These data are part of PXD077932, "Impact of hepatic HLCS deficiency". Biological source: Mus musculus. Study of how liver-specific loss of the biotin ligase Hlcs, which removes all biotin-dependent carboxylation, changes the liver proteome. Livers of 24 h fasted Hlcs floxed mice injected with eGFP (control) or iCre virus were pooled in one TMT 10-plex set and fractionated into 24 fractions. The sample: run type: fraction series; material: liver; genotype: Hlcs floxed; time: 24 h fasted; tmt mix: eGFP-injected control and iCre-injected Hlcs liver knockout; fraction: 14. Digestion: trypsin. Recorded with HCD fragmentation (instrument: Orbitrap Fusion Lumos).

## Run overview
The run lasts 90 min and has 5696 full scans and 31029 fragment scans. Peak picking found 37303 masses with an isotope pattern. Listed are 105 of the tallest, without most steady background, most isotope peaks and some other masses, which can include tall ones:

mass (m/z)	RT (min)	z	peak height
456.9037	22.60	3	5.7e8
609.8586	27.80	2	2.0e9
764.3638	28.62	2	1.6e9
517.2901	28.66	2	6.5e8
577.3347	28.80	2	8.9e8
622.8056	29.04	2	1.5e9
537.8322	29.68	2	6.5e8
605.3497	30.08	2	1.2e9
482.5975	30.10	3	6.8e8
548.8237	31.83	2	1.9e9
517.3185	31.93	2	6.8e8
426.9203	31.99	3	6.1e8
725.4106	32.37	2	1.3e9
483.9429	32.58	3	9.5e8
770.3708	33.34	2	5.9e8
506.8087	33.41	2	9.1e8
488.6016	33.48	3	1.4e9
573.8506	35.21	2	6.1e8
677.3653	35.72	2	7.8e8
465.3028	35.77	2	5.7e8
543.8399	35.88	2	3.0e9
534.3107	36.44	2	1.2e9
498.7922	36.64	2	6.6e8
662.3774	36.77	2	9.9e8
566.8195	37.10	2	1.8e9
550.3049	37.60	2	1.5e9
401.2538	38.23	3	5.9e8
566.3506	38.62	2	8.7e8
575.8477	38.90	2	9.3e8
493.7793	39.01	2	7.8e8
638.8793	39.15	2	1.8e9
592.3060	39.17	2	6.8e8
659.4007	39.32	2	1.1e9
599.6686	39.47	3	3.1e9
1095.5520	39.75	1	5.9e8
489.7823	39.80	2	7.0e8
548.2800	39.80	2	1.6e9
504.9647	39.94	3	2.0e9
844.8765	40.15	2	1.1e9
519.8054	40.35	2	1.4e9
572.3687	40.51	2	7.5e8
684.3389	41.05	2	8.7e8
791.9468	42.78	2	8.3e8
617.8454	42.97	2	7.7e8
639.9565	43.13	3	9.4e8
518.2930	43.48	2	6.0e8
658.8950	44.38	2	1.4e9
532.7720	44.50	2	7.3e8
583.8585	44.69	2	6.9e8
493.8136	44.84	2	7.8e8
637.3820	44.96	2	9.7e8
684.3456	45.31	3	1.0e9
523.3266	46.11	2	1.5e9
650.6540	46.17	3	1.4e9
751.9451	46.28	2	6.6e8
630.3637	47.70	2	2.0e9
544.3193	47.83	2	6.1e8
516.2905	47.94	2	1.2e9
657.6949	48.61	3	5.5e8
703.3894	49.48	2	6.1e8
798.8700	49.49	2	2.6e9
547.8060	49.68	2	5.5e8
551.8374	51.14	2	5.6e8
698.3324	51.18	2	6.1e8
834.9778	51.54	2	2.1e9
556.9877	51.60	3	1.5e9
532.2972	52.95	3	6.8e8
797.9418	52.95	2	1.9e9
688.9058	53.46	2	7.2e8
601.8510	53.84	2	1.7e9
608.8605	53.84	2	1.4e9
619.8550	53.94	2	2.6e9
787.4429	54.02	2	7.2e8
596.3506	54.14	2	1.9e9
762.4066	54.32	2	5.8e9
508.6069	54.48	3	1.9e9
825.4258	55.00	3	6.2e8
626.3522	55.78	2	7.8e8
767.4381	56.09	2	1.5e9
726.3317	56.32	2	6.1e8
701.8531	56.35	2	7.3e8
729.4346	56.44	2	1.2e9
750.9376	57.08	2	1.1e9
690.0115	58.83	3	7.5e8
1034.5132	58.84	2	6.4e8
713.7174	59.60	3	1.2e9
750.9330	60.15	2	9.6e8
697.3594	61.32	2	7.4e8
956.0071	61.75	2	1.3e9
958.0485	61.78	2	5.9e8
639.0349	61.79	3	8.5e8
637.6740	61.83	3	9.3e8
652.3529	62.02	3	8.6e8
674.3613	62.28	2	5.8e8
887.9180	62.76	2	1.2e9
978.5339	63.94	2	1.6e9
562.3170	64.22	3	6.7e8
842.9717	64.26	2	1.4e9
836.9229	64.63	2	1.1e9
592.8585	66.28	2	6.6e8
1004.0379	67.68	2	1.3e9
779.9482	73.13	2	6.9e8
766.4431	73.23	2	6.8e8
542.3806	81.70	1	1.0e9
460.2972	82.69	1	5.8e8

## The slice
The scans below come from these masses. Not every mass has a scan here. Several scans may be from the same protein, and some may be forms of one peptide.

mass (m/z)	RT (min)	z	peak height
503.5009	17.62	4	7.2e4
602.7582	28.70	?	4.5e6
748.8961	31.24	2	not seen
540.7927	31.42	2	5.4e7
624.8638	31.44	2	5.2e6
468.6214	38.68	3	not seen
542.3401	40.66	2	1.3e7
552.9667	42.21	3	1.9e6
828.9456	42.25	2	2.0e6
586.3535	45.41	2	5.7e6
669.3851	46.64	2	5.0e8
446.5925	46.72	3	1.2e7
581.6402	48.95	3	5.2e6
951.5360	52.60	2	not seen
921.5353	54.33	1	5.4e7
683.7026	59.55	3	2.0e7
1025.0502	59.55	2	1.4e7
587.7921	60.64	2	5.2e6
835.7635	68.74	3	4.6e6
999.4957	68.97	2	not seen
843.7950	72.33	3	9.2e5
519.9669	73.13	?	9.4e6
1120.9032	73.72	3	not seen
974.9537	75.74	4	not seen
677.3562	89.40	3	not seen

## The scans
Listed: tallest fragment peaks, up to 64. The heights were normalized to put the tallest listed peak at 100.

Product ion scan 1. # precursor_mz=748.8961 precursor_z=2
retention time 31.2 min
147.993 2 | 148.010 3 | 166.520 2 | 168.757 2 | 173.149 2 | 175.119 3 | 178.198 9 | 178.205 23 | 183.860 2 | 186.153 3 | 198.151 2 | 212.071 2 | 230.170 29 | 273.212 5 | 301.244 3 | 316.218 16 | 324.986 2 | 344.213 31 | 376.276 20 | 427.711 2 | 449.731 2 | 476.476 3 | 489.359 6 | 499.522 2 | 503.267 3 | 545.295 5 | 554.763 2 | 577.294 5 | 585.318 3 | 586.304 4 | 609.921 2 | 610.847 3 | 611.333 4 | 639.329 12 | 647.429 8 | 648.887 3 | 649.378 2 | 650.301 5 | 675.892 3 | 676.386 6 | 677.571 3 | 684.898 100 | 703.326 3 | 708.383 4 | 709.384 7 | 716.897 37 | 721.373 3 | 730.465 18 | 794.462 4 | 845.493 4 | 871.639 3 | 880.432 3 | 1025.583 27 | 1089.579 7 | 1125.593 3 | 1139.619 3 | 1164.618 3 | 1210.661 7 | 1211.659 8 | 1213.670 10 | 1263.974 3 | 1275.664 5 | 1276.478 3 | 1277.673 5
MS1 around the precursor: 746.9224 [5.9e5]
Putative peptide: [TMT6plex]-NPM[Oxidation]DM[Oxidation]GTIK[TMT6plex]
Certainty: very high
From: Bromodomain-containing protein 3 (Brd3, Q8K2F0)
What each peak is:
m/z 230.170: whole tag
m/z 316.218: a1
m/z 344.213: b1
m/z 376.276: y1
m/z 489.359: y2
m/z 545.295: y8-CH4SO²⁺
m/z 577.294: y8²⁺
m/z 639.329: b4-CH4SO
m/z 647.429: y4
m/z 703.326: b4
m/z 716.897: prec-CH4SO²⁺
m/z 730.465: y5-CH4SO
m/z 794.462: y5
m/z 845.493: y6-CH4SO
m/z 1089.579: y8-CH4SO

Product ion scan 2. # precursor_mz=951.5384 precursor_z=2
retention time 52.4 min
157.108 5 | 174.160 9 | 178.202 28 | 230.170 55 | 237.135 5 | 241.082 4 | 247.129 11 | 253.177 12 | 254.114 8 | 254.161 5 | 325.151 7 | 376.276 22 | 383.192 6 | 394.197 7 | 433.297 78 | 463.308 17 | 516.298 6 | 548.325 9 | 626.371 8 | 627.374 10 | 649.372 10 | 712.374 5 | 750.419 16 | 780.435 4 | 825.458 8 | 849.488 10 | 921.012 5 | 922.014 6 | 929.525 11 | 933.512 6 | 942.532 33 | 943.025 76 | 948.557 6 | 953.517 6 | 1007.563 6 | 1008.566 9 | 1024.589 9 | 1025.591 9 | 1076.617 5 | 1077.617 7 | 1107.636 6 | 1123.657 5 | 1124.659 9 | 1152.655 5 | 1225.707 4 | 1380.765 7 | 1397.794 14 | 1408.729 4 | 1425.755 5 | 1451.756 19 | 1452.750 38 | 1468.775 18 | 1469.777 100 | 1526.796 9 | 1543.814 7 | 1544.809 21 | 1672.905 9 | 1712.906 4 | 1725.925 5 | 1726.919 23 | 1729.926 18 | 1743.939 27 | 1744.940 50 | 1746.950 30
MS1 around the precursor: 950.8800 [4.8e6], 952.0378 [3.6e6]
Putative peptide: unknown

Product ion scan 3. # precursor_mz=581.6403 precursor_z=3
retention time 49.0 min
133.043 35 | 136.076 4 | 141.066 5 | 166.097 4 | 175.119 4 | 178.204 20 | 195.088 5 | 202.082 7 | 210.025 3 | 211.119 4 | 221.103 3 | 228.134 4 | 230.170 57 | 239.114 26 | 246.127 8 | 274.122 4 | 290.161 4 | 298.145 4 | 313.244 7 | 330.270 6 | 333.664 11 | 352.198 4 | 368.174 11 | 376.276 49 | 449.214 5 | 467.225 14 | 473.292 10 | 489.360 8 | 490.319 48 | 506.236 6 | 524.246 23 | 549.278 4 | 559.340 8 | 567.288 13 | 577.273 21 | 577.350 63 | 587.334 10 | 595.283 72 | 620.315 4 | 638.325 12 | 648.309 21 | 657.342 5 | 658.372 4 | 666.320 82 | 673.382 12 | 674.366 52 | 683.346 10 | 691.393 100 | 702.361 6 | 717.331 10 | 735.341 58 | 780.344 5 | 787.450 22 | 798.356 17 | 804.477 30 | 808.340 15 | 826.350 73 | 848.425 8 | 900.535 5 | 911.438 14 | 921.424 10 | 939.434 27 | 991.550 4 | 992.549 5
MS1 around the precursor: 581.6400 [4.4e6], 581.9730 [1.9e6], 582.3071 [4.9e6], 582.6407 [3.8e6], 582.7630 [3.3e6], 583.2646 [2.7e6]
Putative peptide: HTLDGAAC[Carbamidomethyl]LLNSNK[TMT6plex]
Certainty: very high
From: MOB-like protein phocein (Mob4, Q6PEB6)
What each peak is:
m/z 133.043: immonium C(cam)
m/z 202.082: int NS
m/z 211.119: a2
m/z 221.103: b2-H2O
m/z 228.134: int LN
m/z 230.170: whole tag
m/z 239.114: b2
m/z 246.127: int C[Carbamidomethyl]L-CO
m/z 274.122: int C[Carbamidomethyl]L
m/z 298.145: b6²⁺
m/z 333.664: b7²⁺
m/z 352.198: b3
m/z 376.276: y1
m/z 449.214: b4-H2O
m/z 467.225: b4
m/z 473.292: y2-NH3
m/z 490.319: y2
m/z 506.236: b5-H2O
m/z 524.246: b5
m/z 559.340: y3-H2O
m/z 567.288: a6
m/z 577.273: b6-H2O
m/z 577.350: y3
m/z 595.283: b6
m/z 638.325: a7
m/z 648.309: b7-H2O
m/z 666.320: b7
m/z 673.382: y4-H2O
m/z 674.366: y4-NH3
m/z 691.393: y4
m/z 787.450: y5-NH3
m/z 798.356: a8
m/z 804.477: y5
m/z 808.340: b8-H2O
m/z 826.350: b8
m/z 900.535: y6-NH3
m/z 911.438: a9
m/z 921.424: b9-H2O
m/z 939.434: b9

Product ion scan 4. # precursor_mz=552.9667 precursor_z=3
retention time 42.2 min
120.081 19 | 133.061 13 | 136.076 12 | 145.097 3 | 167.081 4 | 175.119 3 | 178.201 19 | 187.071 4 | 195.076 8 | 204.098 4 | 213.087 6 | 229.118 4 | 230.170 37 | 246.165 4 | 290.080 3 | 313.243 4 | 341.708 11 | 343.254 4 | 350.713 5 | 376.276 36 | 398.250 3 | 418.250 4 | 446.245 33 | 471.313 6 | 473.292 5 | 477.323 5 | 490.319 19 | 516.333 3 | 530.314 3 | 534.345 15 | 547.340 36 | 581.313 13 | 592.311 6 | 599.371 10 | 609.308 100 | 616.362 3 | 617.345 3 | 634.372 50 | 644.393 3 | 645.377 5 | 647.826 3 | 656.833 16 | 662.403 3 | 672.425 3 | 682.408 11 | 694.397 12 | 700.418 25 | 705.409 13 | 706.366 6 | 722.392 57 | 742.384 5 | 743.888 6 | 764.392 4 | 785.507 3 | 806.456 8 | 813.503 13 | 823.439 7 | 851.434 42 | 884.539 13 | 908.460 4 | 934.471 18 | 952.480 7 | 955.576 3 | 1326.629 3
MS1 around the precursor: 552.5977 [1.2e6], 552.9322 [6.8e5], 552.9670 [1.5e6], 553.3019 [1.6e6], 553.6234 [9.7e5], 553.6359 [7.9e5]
Putative peptide: [TMT6plex]-SEYIETASGNK[TMT6plex]
Certainty: very high
From: Dynactin subunit 5 (Dctn5, Q9QZB9)
What each peak is:
m/z 136.076: immonium Y
m/z 230.170: whole tag
m/z 376.276: y1
m/z 418.250: a2
m/z 446.245: b2
m/z 473.292: y2-NH3
m/z 490.319: y2
m/z 530.314: y3-NH3
m/z 547.340: y3
m/z 581.313: a3
m/z 609.308: b3
m/z 616.362: y4-H2O
m/z 617.345: y4-NH3
m/z 634.372: y4
m/z 694.397: a4
m/z 705.409: y5
m/z 722.392: b4
m/z 806.456: y6
m/z 823.439: a5
m/z 851.434: b5
m/z 934.471: b6-H2O
m/z 952.480: b6

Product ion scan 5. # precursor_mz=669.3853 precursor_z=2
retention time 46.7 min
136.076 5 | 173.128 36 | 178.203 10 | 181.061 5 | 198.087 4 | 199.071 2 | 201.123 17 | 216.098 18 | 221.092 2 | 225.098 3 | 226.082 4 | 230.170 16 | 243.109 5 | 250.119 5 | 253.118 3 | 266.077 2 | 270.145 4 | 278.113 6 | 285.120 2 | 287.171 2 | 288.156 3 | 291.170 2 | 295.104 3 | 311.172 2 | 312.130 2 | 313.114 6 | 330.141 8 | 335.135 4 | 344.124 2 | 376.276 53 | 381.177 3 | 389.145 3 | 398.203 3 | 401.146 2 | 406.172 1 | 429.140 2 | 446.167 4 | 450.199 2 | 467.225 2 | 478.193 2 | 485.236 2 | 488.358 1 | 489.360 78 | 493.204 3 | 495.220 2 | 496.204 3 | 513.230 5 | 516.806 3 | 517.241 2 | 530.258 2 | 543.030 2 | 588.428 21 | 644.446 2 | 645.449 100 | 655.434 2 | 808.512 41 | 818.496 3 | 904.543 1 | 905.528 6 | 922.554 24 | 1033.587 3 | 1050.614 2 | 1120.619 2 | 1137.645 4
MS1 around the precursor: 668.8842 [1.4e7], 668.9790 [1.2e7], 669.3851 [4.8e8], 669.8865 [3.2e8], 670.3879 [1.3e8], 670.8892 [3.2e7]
Putative peptide: SLSQNYGVLK[TMT6plex]
Certainty: very high
From: Peroxiredoxin-2 (Prdx2, Q61171)
What each peak is:
m/z 136.076: immonium Y
m/z 173.128: a2
m/z 198.087: int SQ-H2O
m/z 201.123: b2
m/z 216.098: int SQ
m/z 221.092: int YG
m/z 230.170: whole tag
m/z 243.109: int QN
m/z 250.119: int NY-CO
m/z 270.145: b3-H2O
m/z 278.113: int NY
m/z 288.156: b3
m/z 312.130: int SQN-H2O
m/z 330.141: int SQN
m/z 335.135: int NYG
m/z 376.276: y1
m/z 398.203: b4-H2O
m/z 406.172: int QNY
m/z 489.360: y2
m/z 493.204: int SQNY
m/z 513.230: b5-NH3
m/z 530.258: b5
m/z 588.428: y3
m/z 645.449: y4
m/z 808.512: y5
m/z 905.528: y6-NH3
m/z 922.554: y6
m/z 1033.587: y7-NH3
m/z 1050.614: y7
m/z 1120.619: y8-NH3
m/z 1137.645: y8

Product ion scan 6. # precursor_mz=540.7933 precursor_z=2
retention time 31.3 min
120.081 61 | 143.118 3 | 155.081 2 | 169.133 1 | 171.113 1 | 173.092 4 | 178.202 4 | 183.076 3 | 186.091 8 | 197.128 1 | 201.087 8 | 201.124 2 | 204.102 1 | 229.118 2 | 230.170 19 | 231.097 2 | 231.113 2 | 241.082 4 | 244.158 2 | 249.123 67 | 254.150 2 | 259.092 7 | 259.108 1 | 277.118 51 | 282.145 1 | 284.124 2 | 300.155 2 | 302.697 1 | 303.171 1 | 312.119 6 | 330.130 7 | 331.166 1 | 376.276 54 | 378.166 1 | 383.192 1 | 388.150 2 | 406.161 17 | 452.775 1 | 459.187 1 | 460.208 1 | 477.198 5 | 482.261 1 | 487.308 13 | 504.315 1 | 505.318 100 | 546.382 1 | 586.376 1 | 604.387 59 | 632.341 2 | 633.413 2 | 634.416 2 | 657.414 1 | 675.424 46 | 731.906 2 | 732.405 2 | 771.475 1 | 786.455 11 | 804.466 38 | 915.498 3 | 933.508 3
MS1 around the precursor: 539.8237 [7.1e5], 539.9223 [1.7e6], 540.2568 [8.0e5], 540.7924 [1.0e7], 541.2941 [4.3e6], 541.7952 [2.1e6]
Putative peptide: FEEAVEK[TMT6plex]
Certainty: very high
From: Coatomer subunit alpha (Copa, Q8CIE6)
What each peak is:
m/z 120.081: immonium F
m/z 143.118: int AV-CO
m/z 171.113: int AV
m/z 173.092: int EA-CO
m/z 183.076: int EA-H2O
m/z 201.087: int EA
m/z 201.124: int VE-CO
m/z 229.118: int VE
m/z 230.170: whole tag
m/z 231.097: int EE-CO
m/z 241.082: int EE-H2O
m/z 249.123: a2
m/z 259.092: int EE
m/z 259.108: b2-H2O
m/z 277.118: b2
m/z 282.145: int EAV-H2O
m/z 300.155: int EAV
m/z 312.119: int EEA-H2O
m/z 330.130: int EEA
m/z 376.276: y1
m/z 378.166: a3
m/z 388.150: b3-H2O
m/z 406.161: b3
m/z 459.187: b4-H2O
m/z 477.198: b4
m/z 487.308: y2-H2O
m/z 505.318: y2
m/z 586.376: y3-H2O
m/z 604.387: y3
m/z 657.414: y4-H2O
m/z 675.424: y4
m/z 786.455: y5-H2O
m/z 804.466: y5
m/z 915.498: y6-H2O
m/z 933.508: y6

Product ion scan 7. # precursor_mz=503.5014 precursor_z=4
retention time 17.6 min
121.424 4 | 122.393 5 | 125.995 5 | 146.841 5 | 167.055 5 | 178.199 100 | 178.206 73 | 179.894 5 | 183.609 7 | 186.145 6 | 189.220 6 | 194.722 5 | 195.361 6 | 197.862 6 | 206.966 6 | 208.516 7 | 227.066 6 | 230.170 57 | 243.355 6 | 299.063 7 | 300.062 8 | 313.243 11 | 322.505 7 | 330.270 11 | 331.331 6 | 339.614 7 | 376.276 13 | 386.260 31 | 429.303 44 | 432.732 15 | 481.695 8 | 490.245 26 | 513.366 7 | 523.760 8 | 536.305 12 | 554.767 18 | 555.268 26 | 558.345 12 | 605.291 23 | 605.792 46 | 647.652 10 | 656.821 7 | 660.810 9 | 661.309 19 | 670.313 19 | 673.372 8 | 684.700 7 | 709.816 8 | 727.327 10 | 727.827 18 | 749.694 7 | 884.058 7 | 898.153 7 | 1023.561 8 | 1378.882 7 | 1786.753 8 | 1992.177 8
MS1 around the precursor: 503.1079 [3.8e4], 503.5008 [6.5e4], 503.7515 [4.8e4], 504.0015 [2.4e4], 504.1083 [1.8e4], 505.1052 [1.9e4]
Putative peptide: AK[TMT6plex]EDETEDRGDC[Carbamidomethyl]K[TMT6plex]
Certainty: very high
From: TP53-binding protein 1 (Tp53bp1, P70399)
What each peak is:
m/z 230.170: whole tag
m/z 376.276: y1
m/z 429.303: b2
m/z 432.732: y5²⁺
m/z 490.245: y6²⁺
m/z 536.305: y2
m/z 554.767: y7²⁺
m/z 558.345: b3
m/z 605.291: y8²⁺
m/z 660.810: y9-H2O²⁺
m/z 673.372: b4
m/z 727.327: y10²⁺

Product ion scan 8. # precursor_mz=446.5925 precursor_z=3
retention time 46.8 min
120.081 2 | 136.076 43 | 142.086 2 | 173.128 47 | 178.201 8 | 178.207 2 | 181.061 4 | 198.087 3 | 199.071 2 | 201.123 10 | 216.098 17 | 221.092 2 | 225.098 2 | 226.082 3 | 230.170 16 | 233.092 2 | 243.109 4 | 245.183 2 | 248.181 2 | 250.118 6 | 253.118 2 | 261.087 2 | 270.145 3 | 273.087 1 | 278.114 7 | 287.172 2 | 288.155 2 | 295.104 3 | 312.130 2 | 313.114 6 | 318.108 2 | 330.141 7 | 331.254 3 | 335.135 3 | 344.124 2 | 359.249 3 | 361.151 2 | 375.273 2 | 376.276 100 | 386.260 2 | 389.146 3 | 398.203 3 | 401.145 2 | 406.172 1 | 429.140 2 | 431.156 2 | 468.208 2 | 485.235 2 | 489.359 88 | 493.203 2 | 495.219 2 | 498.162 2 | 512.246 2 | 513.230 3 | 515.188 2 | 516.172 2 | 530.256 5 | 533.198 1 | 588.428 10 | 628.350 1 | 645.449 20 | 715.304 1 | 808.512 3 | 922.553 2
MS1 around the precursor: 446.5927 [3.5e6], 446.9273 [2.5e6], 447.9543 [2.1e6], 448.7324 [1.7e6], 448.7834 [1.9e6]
Same neutral mass as scan 5, in a different charge state and at about the same time. The peaks in common include that scan's b3, b5, y1, y2, y3, y4, y5 and y6.
Putative peptide: SLSQNYGVLK[TMT6plex]
Certainty: very high
From: Peroxiredoxin-2 (Prdx2, Q61171)
What each peak is:
m/z 136.076: immonium Y
m/z 173.128: a2
m/z 198.087: int SQ-H2O
m/z 201.123: b2
m/z 216.098: int SQ
m/z 221.092: int YG
m/z 230.170: whole tag
m/z 243.109: int QN
m/z 245.183: y2²⁺
m/z 250.118: int NY-CO
m/z 270.145: b3-H2O
m/z 278.114: int NY
m/z 288.155: b3
m/z 312.130: int SQN-H2O
m/z 330.141: int SQN
m/z 335.135: int NYG
m/z 359.249: y1-NH3
m/z 376.276: y1
m/z 398.203: b4-H2O
m/z 406.172: int QNY
m/z 489.359: y2
m/z 493.203: int SQNY
m/z 512.246: b5-H2O
m/z 513.230: b5-NH3
m/z 530.256: b5
m/z 588.428: y3
m/z 645.449: y4
m/z 808.512: y5
m/z 922.553: y6

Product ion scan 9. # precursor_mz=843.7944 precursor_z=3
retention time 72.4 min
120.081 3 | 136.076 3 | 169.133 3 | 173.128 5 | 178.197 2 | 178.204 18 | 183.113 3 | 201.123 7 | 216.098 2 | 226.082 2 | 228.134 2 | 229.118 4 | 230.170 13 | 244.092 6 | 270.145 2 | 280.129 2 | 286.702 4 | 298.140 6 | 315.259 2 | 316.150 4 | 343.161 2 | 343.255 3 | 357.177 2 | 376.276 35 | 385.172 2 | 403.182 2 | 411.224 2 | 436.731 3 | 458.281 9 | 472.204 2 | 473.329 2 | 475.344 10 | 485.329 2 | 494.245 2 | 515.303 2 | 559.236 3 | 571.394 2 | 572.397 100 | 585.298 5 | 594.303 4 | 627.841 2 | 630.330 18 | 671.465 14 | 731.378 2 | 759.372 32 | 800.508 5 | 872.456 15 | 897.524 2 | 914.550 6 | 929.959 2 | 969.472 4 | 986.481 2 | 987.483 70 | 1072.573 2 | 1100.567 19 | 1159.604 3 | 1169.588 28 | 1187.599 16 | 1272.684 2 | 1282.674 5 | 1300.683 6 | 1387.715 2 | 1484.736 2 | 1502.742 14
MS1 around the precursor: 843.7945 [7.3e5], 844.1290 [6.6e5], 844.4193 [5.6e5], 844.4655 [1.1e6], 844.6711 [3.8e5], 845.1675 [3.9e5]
Putative peptide: [TMT6plex]-LDGN[Deamidated]ELDLSLSDLNEVPVK[TMT6plex]
Certainty: very high
From: Leucine-rich repeat-containing protein 59 (Lrrc59, Q922Q8)
What each peak is:
m/z 173.128: int LS-CO
m/z 183.113: int LS-H2O
m/z 201.123: int LS
m/z 216.098: int NE-CO
m/z 226.082: int NE-H2O
m/z 228.134: int LN
m/z 229.118: int LD
m/z 230.170: whole tag
m/z 244.092: int NE
m/z 286.702: y3²⁺
m/z 298.140: int DLS-H2O
m/z 315.259: a1
m/z 316.150: int DLS
m/z 343.161: int DLN
m/z 343.255: b1
m/z 357.177: int LNE
m/z 376.276: y1
m/z 403.182: int SLSD
m/z 458.281: b2
m/z 472.204: int DLNE
m/z 475.344: y2
m/z 515.303: b3
m/z 572.397: y3
m/z 630.330: b4
m/z 671.465: y4
m/z 731.378: a5
m/z 759.372: b5
m/z 800.508: y5
m/z 872.456: b6
m/z 897.524: y6-NH3
m/z 914.550: y6
m/z 969.472: b7-H2O
m/z 987.483: b7
m/z 1072.573: a8
m/z 1100.567: b8
m/z 1159.604: a9
m/z 1169.588: b9-H2O
m/z 1187.599: b9
m/z 1272.684: a10
m/z 1282.674: b10-H2O
m/z 1300.683: b10
m/z 1387.715: b11
m/z 1484.736: b12-H2O
m/z 1502.742: b12

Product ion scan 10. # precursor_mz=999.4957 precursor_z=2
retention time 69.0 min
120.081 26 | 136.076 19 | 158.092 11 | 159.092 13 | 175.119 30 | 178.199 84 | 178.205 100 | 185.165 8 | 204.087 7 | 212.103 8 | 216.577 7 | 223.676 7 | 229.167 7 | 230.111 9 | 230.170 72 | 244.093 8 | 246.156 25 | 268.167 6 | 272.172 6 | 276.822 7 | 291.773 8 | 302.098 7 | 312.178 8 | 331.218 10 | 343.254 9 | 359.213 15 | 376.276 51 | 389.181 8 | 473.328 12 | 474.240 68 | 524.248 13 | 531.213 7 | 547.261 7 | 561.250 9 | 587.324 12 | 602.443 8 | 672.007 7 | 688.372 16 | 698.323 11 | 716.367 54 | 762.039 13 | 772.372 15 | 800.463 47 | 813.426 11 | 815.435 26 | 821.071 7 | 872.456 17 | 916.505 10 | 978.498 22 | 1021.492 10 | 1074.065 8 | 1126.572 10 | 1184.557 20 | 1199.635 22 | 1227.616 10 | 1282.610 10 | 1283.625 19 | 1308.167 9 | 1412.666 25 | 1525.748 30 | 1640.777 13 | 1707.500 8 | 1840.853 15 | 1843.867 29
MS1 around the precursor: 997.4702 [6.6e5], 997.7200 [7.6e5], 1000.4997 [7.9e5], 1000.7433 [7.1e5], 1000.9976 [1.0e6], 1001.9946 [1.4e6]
Putative peptide: [TMT6plex]-EDIEVYFTGPGWEAR
Certainty: very high
From: Transcription factor p65 (Rela, Q04207)
What each peak is:
m/z 120.081: immonium F
m/z 136.076: immonium Y
m/z 158.092: y1-NH3
m/z 159.092: immonium W
m/z 175.119: y1
m/z 212.103: int GPG
m/z 230.170: whole tag
m/z 246.156: y2
m/z 331.218: a1
m/z 359.213: b1
m/z 474.240: b2
m/z 587.324: b3
m/z 688.372: a4
m/z 698.323: y6-NH3
m/z 716.367: b4
m/z 772.372: y7
m/z 815.435: b5
m/z 978.498: b6
m/z 1282.610: y11
m/z 1283.625: b9

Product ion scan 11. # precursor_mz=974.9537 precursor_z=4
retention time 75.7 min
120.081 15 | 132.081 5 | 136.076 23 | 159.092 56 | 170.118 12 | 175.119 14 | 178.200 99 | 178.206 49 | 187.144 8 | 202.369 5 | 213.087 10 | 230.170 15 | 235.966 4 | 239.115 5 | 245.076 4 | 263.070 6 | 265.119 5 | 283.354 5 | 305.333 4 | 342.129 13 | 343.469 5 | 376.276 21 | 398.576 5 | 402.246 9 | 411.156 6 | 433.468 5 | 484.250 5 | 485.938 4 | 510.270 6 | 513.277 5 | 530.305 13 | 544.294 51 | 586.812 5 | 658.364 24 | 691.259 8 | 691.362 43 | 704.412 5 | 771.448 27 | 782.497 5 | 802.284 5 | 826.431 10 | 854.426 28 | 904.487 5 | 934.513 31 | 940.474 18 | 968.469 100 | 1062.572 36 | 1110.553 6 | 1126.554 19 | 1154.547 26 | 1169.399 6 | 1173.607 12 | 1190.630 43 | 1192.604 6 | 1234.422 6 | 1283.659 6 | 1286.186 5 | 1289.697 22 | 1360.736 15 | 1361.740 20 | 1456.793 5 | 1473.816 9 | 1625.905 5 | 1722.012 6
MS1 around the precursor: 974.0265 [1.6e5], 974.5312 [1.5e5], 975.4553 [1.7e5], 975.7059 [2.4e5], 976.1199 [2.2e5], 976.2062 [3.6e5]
Putative peptide: [TMT6plex]-AQDFYNWPDESFDEM[Oxidation]DSTLAVQQYIQQNIR
Certainty: very high
From: MOB-like protein phocein (Mob4, Q6PEB6)
What each peak is:
m/z 120.081: immonium F
m/z 136.076: immonium Y
m/z 159.092: immonium W
m/z 175.119: y1
m/z 213.087: int PD
m/z 230.170: whole tag
m/z 245.076: int DE
m/z 263.070: int M[Oxidation]D
m/z 342.129: int PDE
m/z 402.246: y3
m/z 484.250: int IQQN
m/z 513.277: y4-NH3
m/z 530.305: y4
m/z 544.294: b3
m/z 658.364: y5
m/z 691.259: int PDESFD
m/z 691.362: b4
m/z 771.448: y6
m/z 826.431: a5
m/z 854.426: b5
m/z 934.513: y7
m/z 940.474: a6
m/z 968.469: b6
m/z 1062.572: y8
m/z 1126.554: a7
m/z 1154.547: b7
m/z 1173.607: y9-NH3
m/z 1190.630: y9
m/z 1289.697: y10
m/z 1360.736: y11
m/z 1361.740: y11 isotope
m/z 1456.793: y12-NH3
m/z 1473.816: y12

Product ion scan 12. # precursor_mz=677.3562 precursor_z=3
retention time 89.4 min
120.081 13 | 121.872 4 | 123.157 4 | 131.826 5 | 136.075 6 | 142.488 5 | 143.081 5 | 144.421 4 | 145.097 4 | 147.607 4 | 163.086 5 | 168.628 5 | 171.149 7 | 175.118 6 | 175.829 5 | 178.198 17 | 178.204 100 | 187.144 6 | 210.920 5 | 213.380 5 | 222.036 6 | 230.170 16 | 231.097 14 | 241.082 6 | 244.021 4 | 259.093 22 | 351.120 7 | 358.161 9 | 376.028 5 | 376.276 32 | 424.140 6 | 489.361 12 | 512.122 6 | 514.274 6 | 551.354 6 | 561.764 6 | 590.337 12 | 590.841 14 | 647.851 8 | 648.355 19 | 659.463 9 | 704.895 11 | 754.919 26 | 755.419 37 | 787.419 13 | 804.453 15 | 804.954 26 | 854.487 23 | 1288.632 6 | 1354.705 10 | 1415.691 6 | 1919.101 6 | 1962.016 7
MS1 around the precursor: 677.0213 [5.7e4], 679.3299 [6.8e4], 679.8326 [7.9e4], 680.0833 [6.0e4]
Putative peptide: not identified

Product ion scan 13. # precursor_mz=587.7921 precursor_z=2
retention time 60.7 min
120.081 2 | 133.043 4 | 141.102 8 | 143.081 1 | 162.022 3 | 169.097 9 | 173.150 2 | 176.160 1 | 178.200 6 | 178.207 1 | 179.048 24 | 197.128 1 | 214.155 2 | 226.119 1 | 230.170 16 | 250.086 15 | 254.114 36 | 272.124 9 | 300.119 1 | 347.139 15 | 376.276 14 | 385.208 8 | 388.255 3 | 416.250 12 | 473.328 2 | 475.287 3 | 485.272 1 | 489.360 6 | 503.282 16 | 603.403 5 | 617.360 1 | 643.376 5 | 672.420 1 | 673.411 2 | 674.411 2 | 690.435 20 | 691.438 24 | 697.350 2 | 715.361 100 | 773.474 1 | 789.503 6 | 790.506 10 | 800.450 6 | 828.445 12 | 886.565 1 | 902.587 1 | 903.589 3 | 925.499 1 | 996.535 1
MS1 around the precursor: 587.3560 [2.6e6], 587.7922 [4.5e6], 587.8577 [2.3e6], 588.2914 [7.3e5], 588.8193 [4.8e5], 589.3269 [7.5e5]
Putative peptide: [TMT6plex]-WSPDIPAC[Carbamidomethyl]
Certainty: very high
From: Beta-2-glycoprotein 1 (Apoh, Q01339)
What each peak is:
m/z 133.043: immonium C(cam)
m/z 141.102: int PA-CO
m/z 169.097: int PA
m/z 179.048: y1
m/z 230.170: whole tag
m/z 250.086: y2
m/z 300.119: int SPD
m/z 347.139: y3
m/z 388.255: a1
m/z 416.250: b1
m/z 475.287: a2
m/z 485.272: b2-H2O
m/z 503.282: b2
m/z 697.350: b4-H2O
m/z 715.361: b4
m/z 800.450: a5
m/z 828.445: b5
m/z 925.499: b6
m/z 996.535: b7

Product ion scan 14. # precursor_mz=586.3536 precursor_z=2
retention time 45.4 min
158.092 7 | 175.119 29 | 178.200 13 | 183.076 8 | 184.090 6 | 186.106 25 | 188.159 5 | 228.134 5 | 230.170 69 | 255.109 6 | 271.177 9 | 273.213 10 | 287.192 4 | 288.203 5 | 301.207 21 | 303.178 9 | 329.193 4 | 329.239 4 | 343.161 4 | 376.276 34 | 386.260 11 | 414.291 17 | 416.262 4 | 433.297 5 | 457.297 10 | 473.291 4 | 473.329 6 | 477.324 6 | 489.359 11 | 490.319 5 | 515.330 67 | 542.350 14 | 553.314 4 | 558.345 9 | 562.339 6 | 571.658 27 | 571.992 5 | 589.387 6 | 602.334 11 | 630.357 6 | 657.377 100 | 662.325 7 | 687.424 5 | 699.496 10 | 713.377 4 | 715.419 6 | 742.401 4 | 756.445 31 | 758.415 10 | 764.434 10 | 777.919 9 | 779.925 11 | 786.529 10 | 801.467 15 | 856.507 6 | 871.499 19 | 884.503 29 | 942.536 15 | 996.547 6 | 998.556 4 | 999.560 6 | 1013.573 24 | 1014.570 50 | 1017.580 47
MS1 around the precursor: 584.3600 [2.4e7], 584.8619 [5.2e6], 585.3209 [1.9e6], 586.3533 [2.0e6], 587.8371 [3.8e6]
Putative peptide: [TMT6plex]-ALQDVQIR
Certainty: very high
From: Enhancer of mRNA-decapping protein 4 (Edc4, Q3UJB9)
What each peak is:
m/z 158.092: y1-NH3
m/z 175.119: y1
m/z 228.134: int VQ
m/z 230.170: whole tag
m/z 271.177: y2-NH3
m/z 273.213: a1
m/z 288.203: y2
m/z 301.207: b1
m/z 343.161: int QDV
m/z 414.291: b2
m/z 416.262: y3
m/z 515.330: y4
m/z 542.350: b3
m/z 630.357: y5
m/z 657.377: b4
m/z 756.445: b5
m/z 758.415: y6
m/z 856.507: a6
m/z 871.499: y7
m/z 884.503: b6

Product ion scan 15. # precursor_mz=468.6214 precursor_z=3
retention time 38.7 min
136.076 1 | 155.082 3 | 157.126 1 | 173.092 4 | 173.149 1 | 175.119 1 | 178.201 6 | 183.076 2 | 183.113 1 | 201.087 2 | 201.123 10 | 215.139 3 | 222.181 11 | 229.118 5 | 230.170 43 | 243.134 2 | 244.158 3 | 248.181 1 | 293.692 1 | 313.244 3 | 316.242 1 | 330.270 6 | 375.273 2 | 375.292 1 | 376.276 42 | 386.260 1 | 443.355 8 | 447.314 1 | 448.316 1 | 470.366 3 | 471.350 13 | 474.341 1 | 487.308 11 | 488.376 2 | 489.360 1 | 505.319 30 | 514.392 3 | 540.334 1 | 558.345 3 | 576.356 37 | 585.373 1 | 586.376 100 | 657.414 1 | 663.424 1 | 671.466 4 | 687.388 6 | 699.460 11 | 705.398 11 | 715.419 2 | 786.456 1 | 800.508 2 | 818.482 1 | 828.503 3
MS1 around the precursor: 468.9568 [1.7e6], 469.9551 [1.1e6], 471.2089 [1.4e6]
Putative peptide: K[TMT6plex]IDLEAEK[TMT6plex]
Certainty: high
From: NHL repeat-containing protein 2 (Nhlrc2, Q8BZW8)
What each peak is:
m/z 173.092: int EA-CO
m/z 183.076: int EA-H2O
m/z 201.087: int EA
m/z 201.123: int ID-CO
m/z 215.139: int LE-CO
m/z 229.118: int ID
m/z 230.170: whole tag
m/z 243.134: int LE
m/z 244.158: y2-H2O²⁺
m/z 293.692: b3²⁺
m/z 330.270: a1
m/z 376.276: y1
m/z 443.355: a2
m/z 471.350: b2
m/z 487.308: y2-H2O
m/z 505.319: y2
m/z 558.345: y3-H2O
m/z 576.356: y3
m/z 586.376: b3
m/z 671.466: a4
m/z 687.388: y4-H2O
m/z 699.460: b4
m/z 705.398: y4
m/z 800.508: a5
m/z 818.482: y5
m/z 828.503: b5

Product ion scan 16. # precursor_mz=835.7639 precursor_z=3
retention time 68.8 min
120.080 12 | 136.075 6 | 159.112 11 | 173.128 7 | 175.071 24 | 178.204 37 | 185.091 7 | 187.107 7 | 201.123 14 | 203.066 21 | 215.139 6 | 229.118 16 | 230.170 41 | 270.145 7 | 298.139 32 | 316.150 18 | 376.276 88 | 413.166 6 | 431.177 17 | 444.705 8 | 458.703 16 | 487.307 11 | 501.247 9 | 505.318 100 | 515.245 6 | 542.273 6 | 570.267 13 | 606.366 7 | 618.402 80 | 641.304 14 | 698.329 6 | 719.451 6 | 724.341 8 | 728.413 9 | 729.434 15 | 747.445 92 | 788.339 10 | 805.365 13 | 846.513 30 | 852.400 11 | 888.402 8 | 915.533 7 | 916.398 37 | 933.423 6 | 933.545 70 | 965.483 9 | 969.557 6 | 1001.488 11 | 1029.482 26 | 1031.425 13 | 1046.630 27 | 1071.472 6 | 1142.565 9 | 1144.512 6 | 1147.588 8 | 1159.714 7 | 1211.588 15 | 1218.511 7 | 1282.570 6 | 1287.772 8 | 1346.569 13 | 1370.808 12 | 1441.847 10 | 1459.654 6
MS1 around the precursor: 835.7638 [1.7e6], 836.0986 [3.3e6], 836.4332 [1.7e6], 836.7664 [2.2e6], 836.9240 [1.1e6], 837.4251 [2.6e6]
Putative peptide: DSLDPSFTHAM[Oxidation]QLLSVEIEK[TMT6plex]
Certainty: very high
From: KH domain-containing, RNA-binding, signal transduction-associated protein 1 (Khdrbs1, Q60749)
What each peak is:
m/z 120.080: immonium F
m/z 159.112: int SV-CO
m/z 173.128: int SL-CO
m/z 175.071: a2
m/z 185.091: int PS
m/z 187.107: int SV
m/z 201.123: int SL
m/z 203.066: b2
m/z 229.118: int LD
m/z 230.170: whole tag
m/z 298.139: b3-H2O
m/z 316.150: b3
m/z 376.276: y1
m/z 413.166: b4-H2O
m/z 431.177: b4
m/z 487.307: y2-H2O
m/z 505.318: y2
m/z 570.267: int PSFTH
m/z 618.402: y3
m/z 641.304: int PSFTHA
m/z 729.434: y4-H2O
m/z 747.445: y4
m/z 846.513: y5
m/z 915.533: y6-H2O
m/z 933.545: y6
m/z 1046.630: y7
m/z 1071.472: b10
m/z 1159.714: y8
m/z 1218.511: b11
m/z 1282.570: b12-CH4SO
m/z 1287.772: y9
m/z 1346.569: b12
m/z 1370.808: y10-CH4SO
m/z 1441.847: y11-CH4SO
m/z 1459.654: b13

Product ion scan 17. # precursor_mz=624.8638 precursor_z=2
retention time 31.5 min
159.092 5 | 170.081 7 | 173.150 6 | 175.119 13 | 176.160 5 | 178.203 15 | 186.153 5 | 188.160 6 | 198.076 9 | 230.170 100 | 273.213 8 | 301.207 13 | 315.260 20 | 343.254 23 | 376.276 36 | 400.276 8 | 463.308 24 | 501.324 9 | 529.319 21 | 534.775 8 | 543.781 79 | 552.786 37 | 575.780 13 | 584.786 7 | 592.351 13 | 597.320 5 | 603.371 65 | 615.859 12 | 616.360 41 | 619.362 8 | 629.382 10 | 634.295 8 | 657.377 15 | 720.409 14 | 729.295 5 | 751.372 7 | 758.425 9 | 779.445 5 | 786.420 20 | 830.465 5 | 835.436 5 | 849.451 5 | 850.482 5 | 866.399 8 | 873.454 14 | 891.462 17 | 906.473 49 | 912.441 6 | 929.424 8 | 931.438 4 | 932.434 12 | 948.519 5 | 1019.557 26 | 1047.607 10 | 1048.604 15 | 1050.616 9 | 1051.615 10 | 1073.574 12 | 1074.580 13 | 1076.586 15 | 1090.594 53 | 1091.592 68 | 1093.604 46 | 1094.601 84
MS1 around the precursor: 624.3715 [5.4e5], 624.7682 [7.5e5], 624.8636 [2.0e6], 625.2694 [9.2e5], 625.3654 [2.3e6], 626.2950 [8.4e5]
Putative peptide: [TMT6plex]-LGEQESK[TMT6plex]
Certainty: very high
From: Importin subunit alpha-7 (Kpna6, O35345)
What each peak is:
m/z 230.170: whole tag
m/z 315.260: a1
m/z 343.254: b1
m/z 376.276: y1
m/z 400.276: b2
m/z 463.308: y2
m/z 501.324: a3
m/z 529.319: b3
m/z 592.351: y3
m/z 615.859: prec-H2O²⁺
m/z 629.382: a4
m/z 657.377: b4
m/z 720.409: y4
m/z 758.425: a5
m/z 786.420: b5
m/z 849.451: y5
m/z 873.454: b6
m/z 906.473: y6

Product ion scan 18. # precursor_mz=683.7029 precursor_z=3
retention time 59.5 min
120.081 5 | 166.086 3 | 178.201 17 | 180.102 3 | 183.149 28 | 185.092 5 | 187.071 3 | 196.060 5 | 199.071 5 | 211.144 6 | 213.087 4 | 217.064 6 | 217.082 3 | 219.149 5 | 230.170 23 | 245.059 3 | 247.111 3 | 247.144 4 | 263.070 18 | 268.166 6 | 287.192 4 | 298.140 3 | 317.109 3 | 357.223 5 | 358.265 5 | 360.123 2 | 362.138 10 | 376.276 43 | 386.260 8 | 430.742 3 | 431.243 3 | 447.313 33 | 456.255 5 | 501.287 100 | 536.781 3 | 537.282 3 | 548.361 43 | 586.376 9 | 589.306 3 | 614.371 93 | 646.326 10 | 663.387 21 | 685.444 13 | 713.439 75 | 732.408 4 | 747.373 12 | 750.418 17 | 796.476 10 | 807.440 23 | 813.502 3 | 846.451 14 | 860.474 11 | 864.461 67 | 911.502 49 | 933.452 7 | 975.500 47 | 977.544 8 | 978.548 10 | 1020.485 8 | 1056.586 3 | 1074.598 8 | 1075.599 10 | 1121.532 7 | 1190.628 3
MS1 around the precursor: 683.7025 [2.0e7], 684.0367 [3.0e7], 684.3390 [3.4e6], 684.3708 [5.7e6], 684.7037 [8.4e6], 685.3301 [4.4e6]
Putative peptide: [TMT6plex]-GVDIVM[Oxidation]DPLGGSDTAK[TMT6plex]
Certainty: very high
From: Synaptic vesicle membrane protein VAT-1 homolog (Vat1, Q62465)
What each peak is:
m/z 183.149: int PL-CO
m/z 185.092: int DP-CO
m/z 199.071: int DT-H2O
m/z 211.144: int PL
m/z 213.087: int DP
m/z 217.082: int DT
m/z 230.170: whole tag
m/z 247.111: int VM[Oxidation]
m/z 263.070: int M[Oxidation]D
m/z 268.166: int PLG
m/z 287.192: b1
m/z 317.109: int GGSD
m/z 358.265: a2
m/z 360.123: int M[Oxidation]DP
m/z 362.138: int VM[Oxidation]D
m/z 376.276: y1
m/z 386.260: b2
m/z 447.313: y2
m/z 501.287: b3
m/z 548.361: y3
m/z 586.376: a4
m/z 614.371: b4
m/z 663.387: y4
m/z 685.444: a5
m/z 713.439: b5
m/z 732.408: y5-H2O
m/z 750.418: y5
m/z 796.476: b6-CH4SO
m/z 807.440: y6
m/z 846.451: y7-H2O
m/z 860.474: b6
m/z 864.461: y7
m/z 911.502: b7-CH4SO
m/z 975.500: b7
m/z 977.544: y8
m/z 978.548: y8 isotope
m/z 1056.586: y9-H2O
m/z 1074.598: y9
m/z 1075.599: y9 isotope

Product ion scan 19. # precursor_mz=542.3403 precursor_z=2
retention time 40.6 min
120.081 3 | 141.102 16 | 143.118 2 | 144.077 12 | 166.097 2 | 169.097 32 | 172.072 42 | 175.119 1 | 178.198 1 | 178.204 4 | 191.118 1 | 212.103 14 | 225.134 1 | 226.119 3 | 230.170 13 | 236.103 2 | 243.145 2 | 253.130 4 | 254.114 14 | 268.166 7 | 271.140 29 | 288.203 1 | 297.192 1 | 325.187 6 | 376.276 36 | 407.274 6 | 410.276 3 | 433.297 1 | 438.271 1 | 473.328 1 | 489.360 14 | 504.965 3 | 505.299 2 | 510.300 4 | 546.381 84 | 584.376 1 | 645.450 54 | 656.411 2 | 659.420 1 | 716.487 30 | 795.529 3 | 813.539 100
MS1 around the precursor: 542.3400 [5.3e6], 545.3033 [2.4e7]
Putative peptide: NGVPAVGLK[TMT6plex]
Certainty: very high
From: Coatomer subunit alpha (Copa, Q8CIE6)
What each peak is:
m/z 141.102: int PA-CO
m/z 144.077: a2
m/z 169.097: int PA
m/z 172.072: b2
m/z 230.170: whole tag
m/z 243.145: a3
m/z 253.130: b3-H2O
m/z 254.114: b3-NH3
m/z 268.166: int VPA
m/z 271.140: b3
m/z 325.187: int GVPA
m/z 376.276: y1
m/z 407.274: y6²⁺
m/z 438.271: int PAVGL
m/z 489.360: y2
m/z 546.381: y3
m/z 645.450: y4
m/z 716.487: y5
m/z 813.539: y6

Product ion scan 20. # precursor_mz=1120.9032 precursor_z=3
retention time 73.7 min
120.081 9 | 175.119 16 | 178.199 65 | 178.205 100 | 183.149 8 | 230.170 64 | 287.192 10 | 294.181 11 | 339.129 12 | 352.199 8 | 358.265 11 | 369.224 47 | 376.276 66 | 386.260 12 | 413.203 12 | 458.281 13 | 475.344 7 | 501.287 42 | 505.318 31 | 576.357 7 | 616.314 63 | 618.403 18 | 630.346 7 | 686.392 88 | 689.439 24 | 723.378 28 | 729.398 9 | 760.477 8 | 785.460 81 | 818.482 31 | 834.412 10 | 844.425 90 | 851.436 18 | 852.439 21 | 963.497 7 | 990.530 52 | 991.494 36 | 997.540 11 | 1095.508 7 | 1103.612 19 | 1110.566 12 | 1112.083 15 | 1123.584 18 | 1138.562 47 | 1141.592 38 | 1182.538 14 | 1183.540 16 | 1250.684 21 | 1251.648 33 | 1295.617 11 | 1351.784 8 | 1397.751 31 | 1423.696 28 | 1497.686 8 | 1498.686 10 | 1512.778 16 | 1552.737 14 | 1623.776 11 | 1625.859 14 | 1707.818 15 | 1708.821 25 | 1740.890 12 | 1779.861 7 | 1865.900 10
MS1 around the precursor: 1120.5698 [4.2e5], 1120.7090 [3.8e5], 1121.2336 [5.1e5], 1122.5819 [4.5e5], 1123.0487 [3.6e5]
Putative peptide: [TMT6plex]-LDLDVPDSGPPVFAPLSDISEDQPQEPPR at M+1
Certainty: very high
From: Pleckstrin homology domain-containing family O member 2 (Plekho2, Q8K124)
What each peak is:
m/z 120.081: immonium F
m/z 175.119: y1
m/z 230.170: whole tag
m/z 294.181: int PPV
m/z 352.199: y3-NH3
m/z 369.224: y3
m/z 413.203: int PLSD
m/z 458.281: b2
m/z 686.392: b4
m/z 723.378: y6
m/z 785.460: b5
m/z 834.412: y7-NH3
m/z 851.436: y7
m/z 852.439: y7 isotope
m/z 997.540: b7
m/z 1095.508: y9
m/z 1123.584: b9-H2O
m/z 1138.562: y21²⁺
m/z 1141.592: b9
m/z 1182.538: y10
m/z 1183.540: y10 isotope
m/z 1295.617: y11
m/z 1497.686: y13
m/z 1498.686: y13 isotope
m/z 1707.818: y15
m/z 1708.821: y15 isotope

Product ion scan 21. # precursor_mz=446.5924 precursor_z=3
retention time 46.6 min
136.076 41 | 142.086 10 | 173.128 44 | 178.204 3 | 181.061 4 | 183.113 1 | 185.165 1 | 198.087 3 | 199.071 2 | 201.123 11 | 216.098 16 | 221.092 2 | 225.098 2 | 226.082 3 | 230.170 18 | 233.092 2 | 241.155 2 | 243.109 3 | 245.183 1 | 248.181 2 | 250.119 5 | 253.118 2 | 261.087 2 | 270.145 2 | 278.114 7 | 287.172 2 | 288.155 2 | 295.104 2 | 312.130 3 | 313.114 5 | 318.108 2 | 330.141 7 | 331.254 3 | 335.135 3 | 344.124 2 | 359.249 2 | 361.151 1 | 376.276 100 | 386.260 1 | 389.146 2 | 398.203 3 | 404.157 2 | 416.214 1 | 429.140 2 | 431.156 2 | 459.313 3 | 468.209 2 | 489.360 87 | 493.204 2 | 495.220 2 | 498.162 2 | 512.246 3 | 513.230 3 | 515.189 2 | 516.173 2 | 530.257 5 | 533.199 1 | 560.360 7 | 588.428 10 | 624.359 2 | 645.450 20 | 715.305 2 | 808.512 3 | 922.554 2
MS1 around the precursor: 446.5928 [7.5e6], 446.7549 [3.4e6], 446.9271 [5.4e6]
Same precursor as scan 8 and at about the same time. Recurring here: that scan's b5, y1, y2, y2²⁺, y3, y4, y5 and y6.
Putative peptide: SLSQNYGVLK[TMT6plex]
Certainty: very high
From: Peroxiredoxin-2 (Prdx2, Q61171)
What each peak is:
m/z 136.076: immonium Y
m/z 173.128: a2
m/z 183.113: b2-H2O
m/z 198.087: int SQ-H2O
m/z 201.123: b2
m/z 216.098: int SQ
m/z 221.092: int YG
m/z 230.170: whole tag
m/z 243.109: int QN
m/z 245.183: y2²⁺
m/z 250.119: int NY-CO
m/z 270.145: b3-H2O
m/z 278.114: int NY
m/z 288.155: b3
m/z 312.130: int SQN-H2O
m/z 330.141: int SQN
m/z 335.135: int NYG
m/z 359.249: y1-NH3
m/z 376.276: y1
m/z 398.203: b4-H2O
m/z 416.214: b4
m/z 489.360: y2
m/z 493.204: int SQNY
m/z 512.246: b5-H2O
m/z 513.230: b5-NH3
m/z 530.257: b5
m/z 588.428: y3
m/z 645.450: y4
m/z 808.512: y5
m/z 922.554: y6

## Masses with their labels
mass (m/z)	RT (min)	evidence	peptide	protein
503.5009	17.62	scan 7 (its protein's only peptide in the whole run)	AK[TMT6plex]EDETEDRGDC[Carbamidomethyl]K[TMT6plex]	Tp53bp1 (rests on one peptide)
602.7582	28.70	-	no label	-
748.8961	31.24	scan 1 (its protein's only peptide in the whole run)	[TMT6plex]-NPM[Oxidation]DM[Oxidation]GTIK[TMT6plex]	Brd3 (rests on one peptide)
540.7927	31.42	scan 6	FEEAVEK[TMT6plex]	Copa
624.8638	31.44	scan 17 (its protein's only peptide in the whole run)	[TMT6plex]-LGEQESK[TMT6plex]	Kpna6 (rests on one peptide)
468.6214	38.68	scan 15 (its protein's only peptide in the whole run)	K[TMT6plex]IDLEAEK[TMT6plex]	Nhlrc2 (rests on one peptide)
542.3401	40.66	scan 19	NGVPAVGLK[TMT6plex]	Copa
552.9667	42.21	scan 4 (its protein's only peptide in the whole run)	[TMT6plex]-SEYIETASGNK[TMT6plex]	Dctn5 (rests on one peptide)
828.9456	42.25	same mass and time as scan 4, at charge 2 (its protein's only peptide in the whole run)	[TMT6plex]-SEYIETASGNK[TMT6plex]	Dctn5 (rests on one peptide)
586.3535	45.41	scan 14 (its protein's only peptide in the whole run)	[TMT6plex]-ALQDVQIR	Edc4 (rests on one peptide)
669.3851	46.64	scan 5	SLSQNYGVLK[TMT6plex]	Prdx2
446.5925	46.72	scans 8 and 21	SLSQNYGVLK[TMT6plex]	Prdx2
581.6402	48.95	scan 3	HTLDGAAC[Carbamidomethyl]LLNSNK[TMT6plex]	Mob4
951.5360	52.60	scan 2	no label	-
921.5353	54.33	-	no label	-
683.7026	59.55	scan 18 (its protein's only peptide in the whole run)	[TMT6plex]-GVDIVM[Oxidation]DPLGGSDTAK[TMT6plex]	Vat1 (rests on one peptide)
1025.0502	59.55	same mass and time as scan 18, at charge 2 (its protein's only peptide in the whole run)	[TMT6plex]-GVDIVM[Oxidation]DPLGGSDTAK[TMT6plex]	Vat1 (rests on one peptide)
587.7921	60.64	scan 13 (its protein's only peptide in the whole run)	[TMT6plex]-WSPDIPAC[Carbamidomethyl]	Apoh (rests on one peptide)
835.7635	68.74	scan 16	DSLDPSFTHAM[Oxidation]QLLSVEIEK[TMT6plex]	Khdrbs1
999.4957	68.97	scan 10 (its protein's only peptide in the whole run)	[TMT6plex]-EDIEVYFTGPGWEAR	Rela (rests on one peptide)
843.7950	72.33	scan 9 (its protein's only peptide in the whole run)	[TMT6plex]-LDGN[Deamidated]ELDLSLSDLNEVPVK[TMT6plex]	Lrrc59 (rests on one peptide)
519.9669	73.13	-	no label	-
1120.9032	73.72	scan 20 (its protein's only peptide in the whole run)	[TMT6plex]-LDLDVPDSGPPVFAPLSDISEDQPQEPPR at M+1	Plekho2 (rests on one peptide)
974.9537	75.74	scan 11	[TMT6plex]-AQDFYNWPDESFDEM[Oxidation]DSTLAVQQYIQQNIR	Mob4
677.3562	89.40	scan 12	no label	-

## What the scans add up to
- Scans 3 and 11: 2 peptides of MOB-like protein phocein (Mob4, Q6PEB6). These scans cover residues 19-48 and 127-140 of its 225 residues.
- Scans 6 and 19: 2 peptides of Coatomer subunit alpha (Copa, Q8CIE6). These scans cover residues 994-1002 and 1022-1028 of its 1224 residues.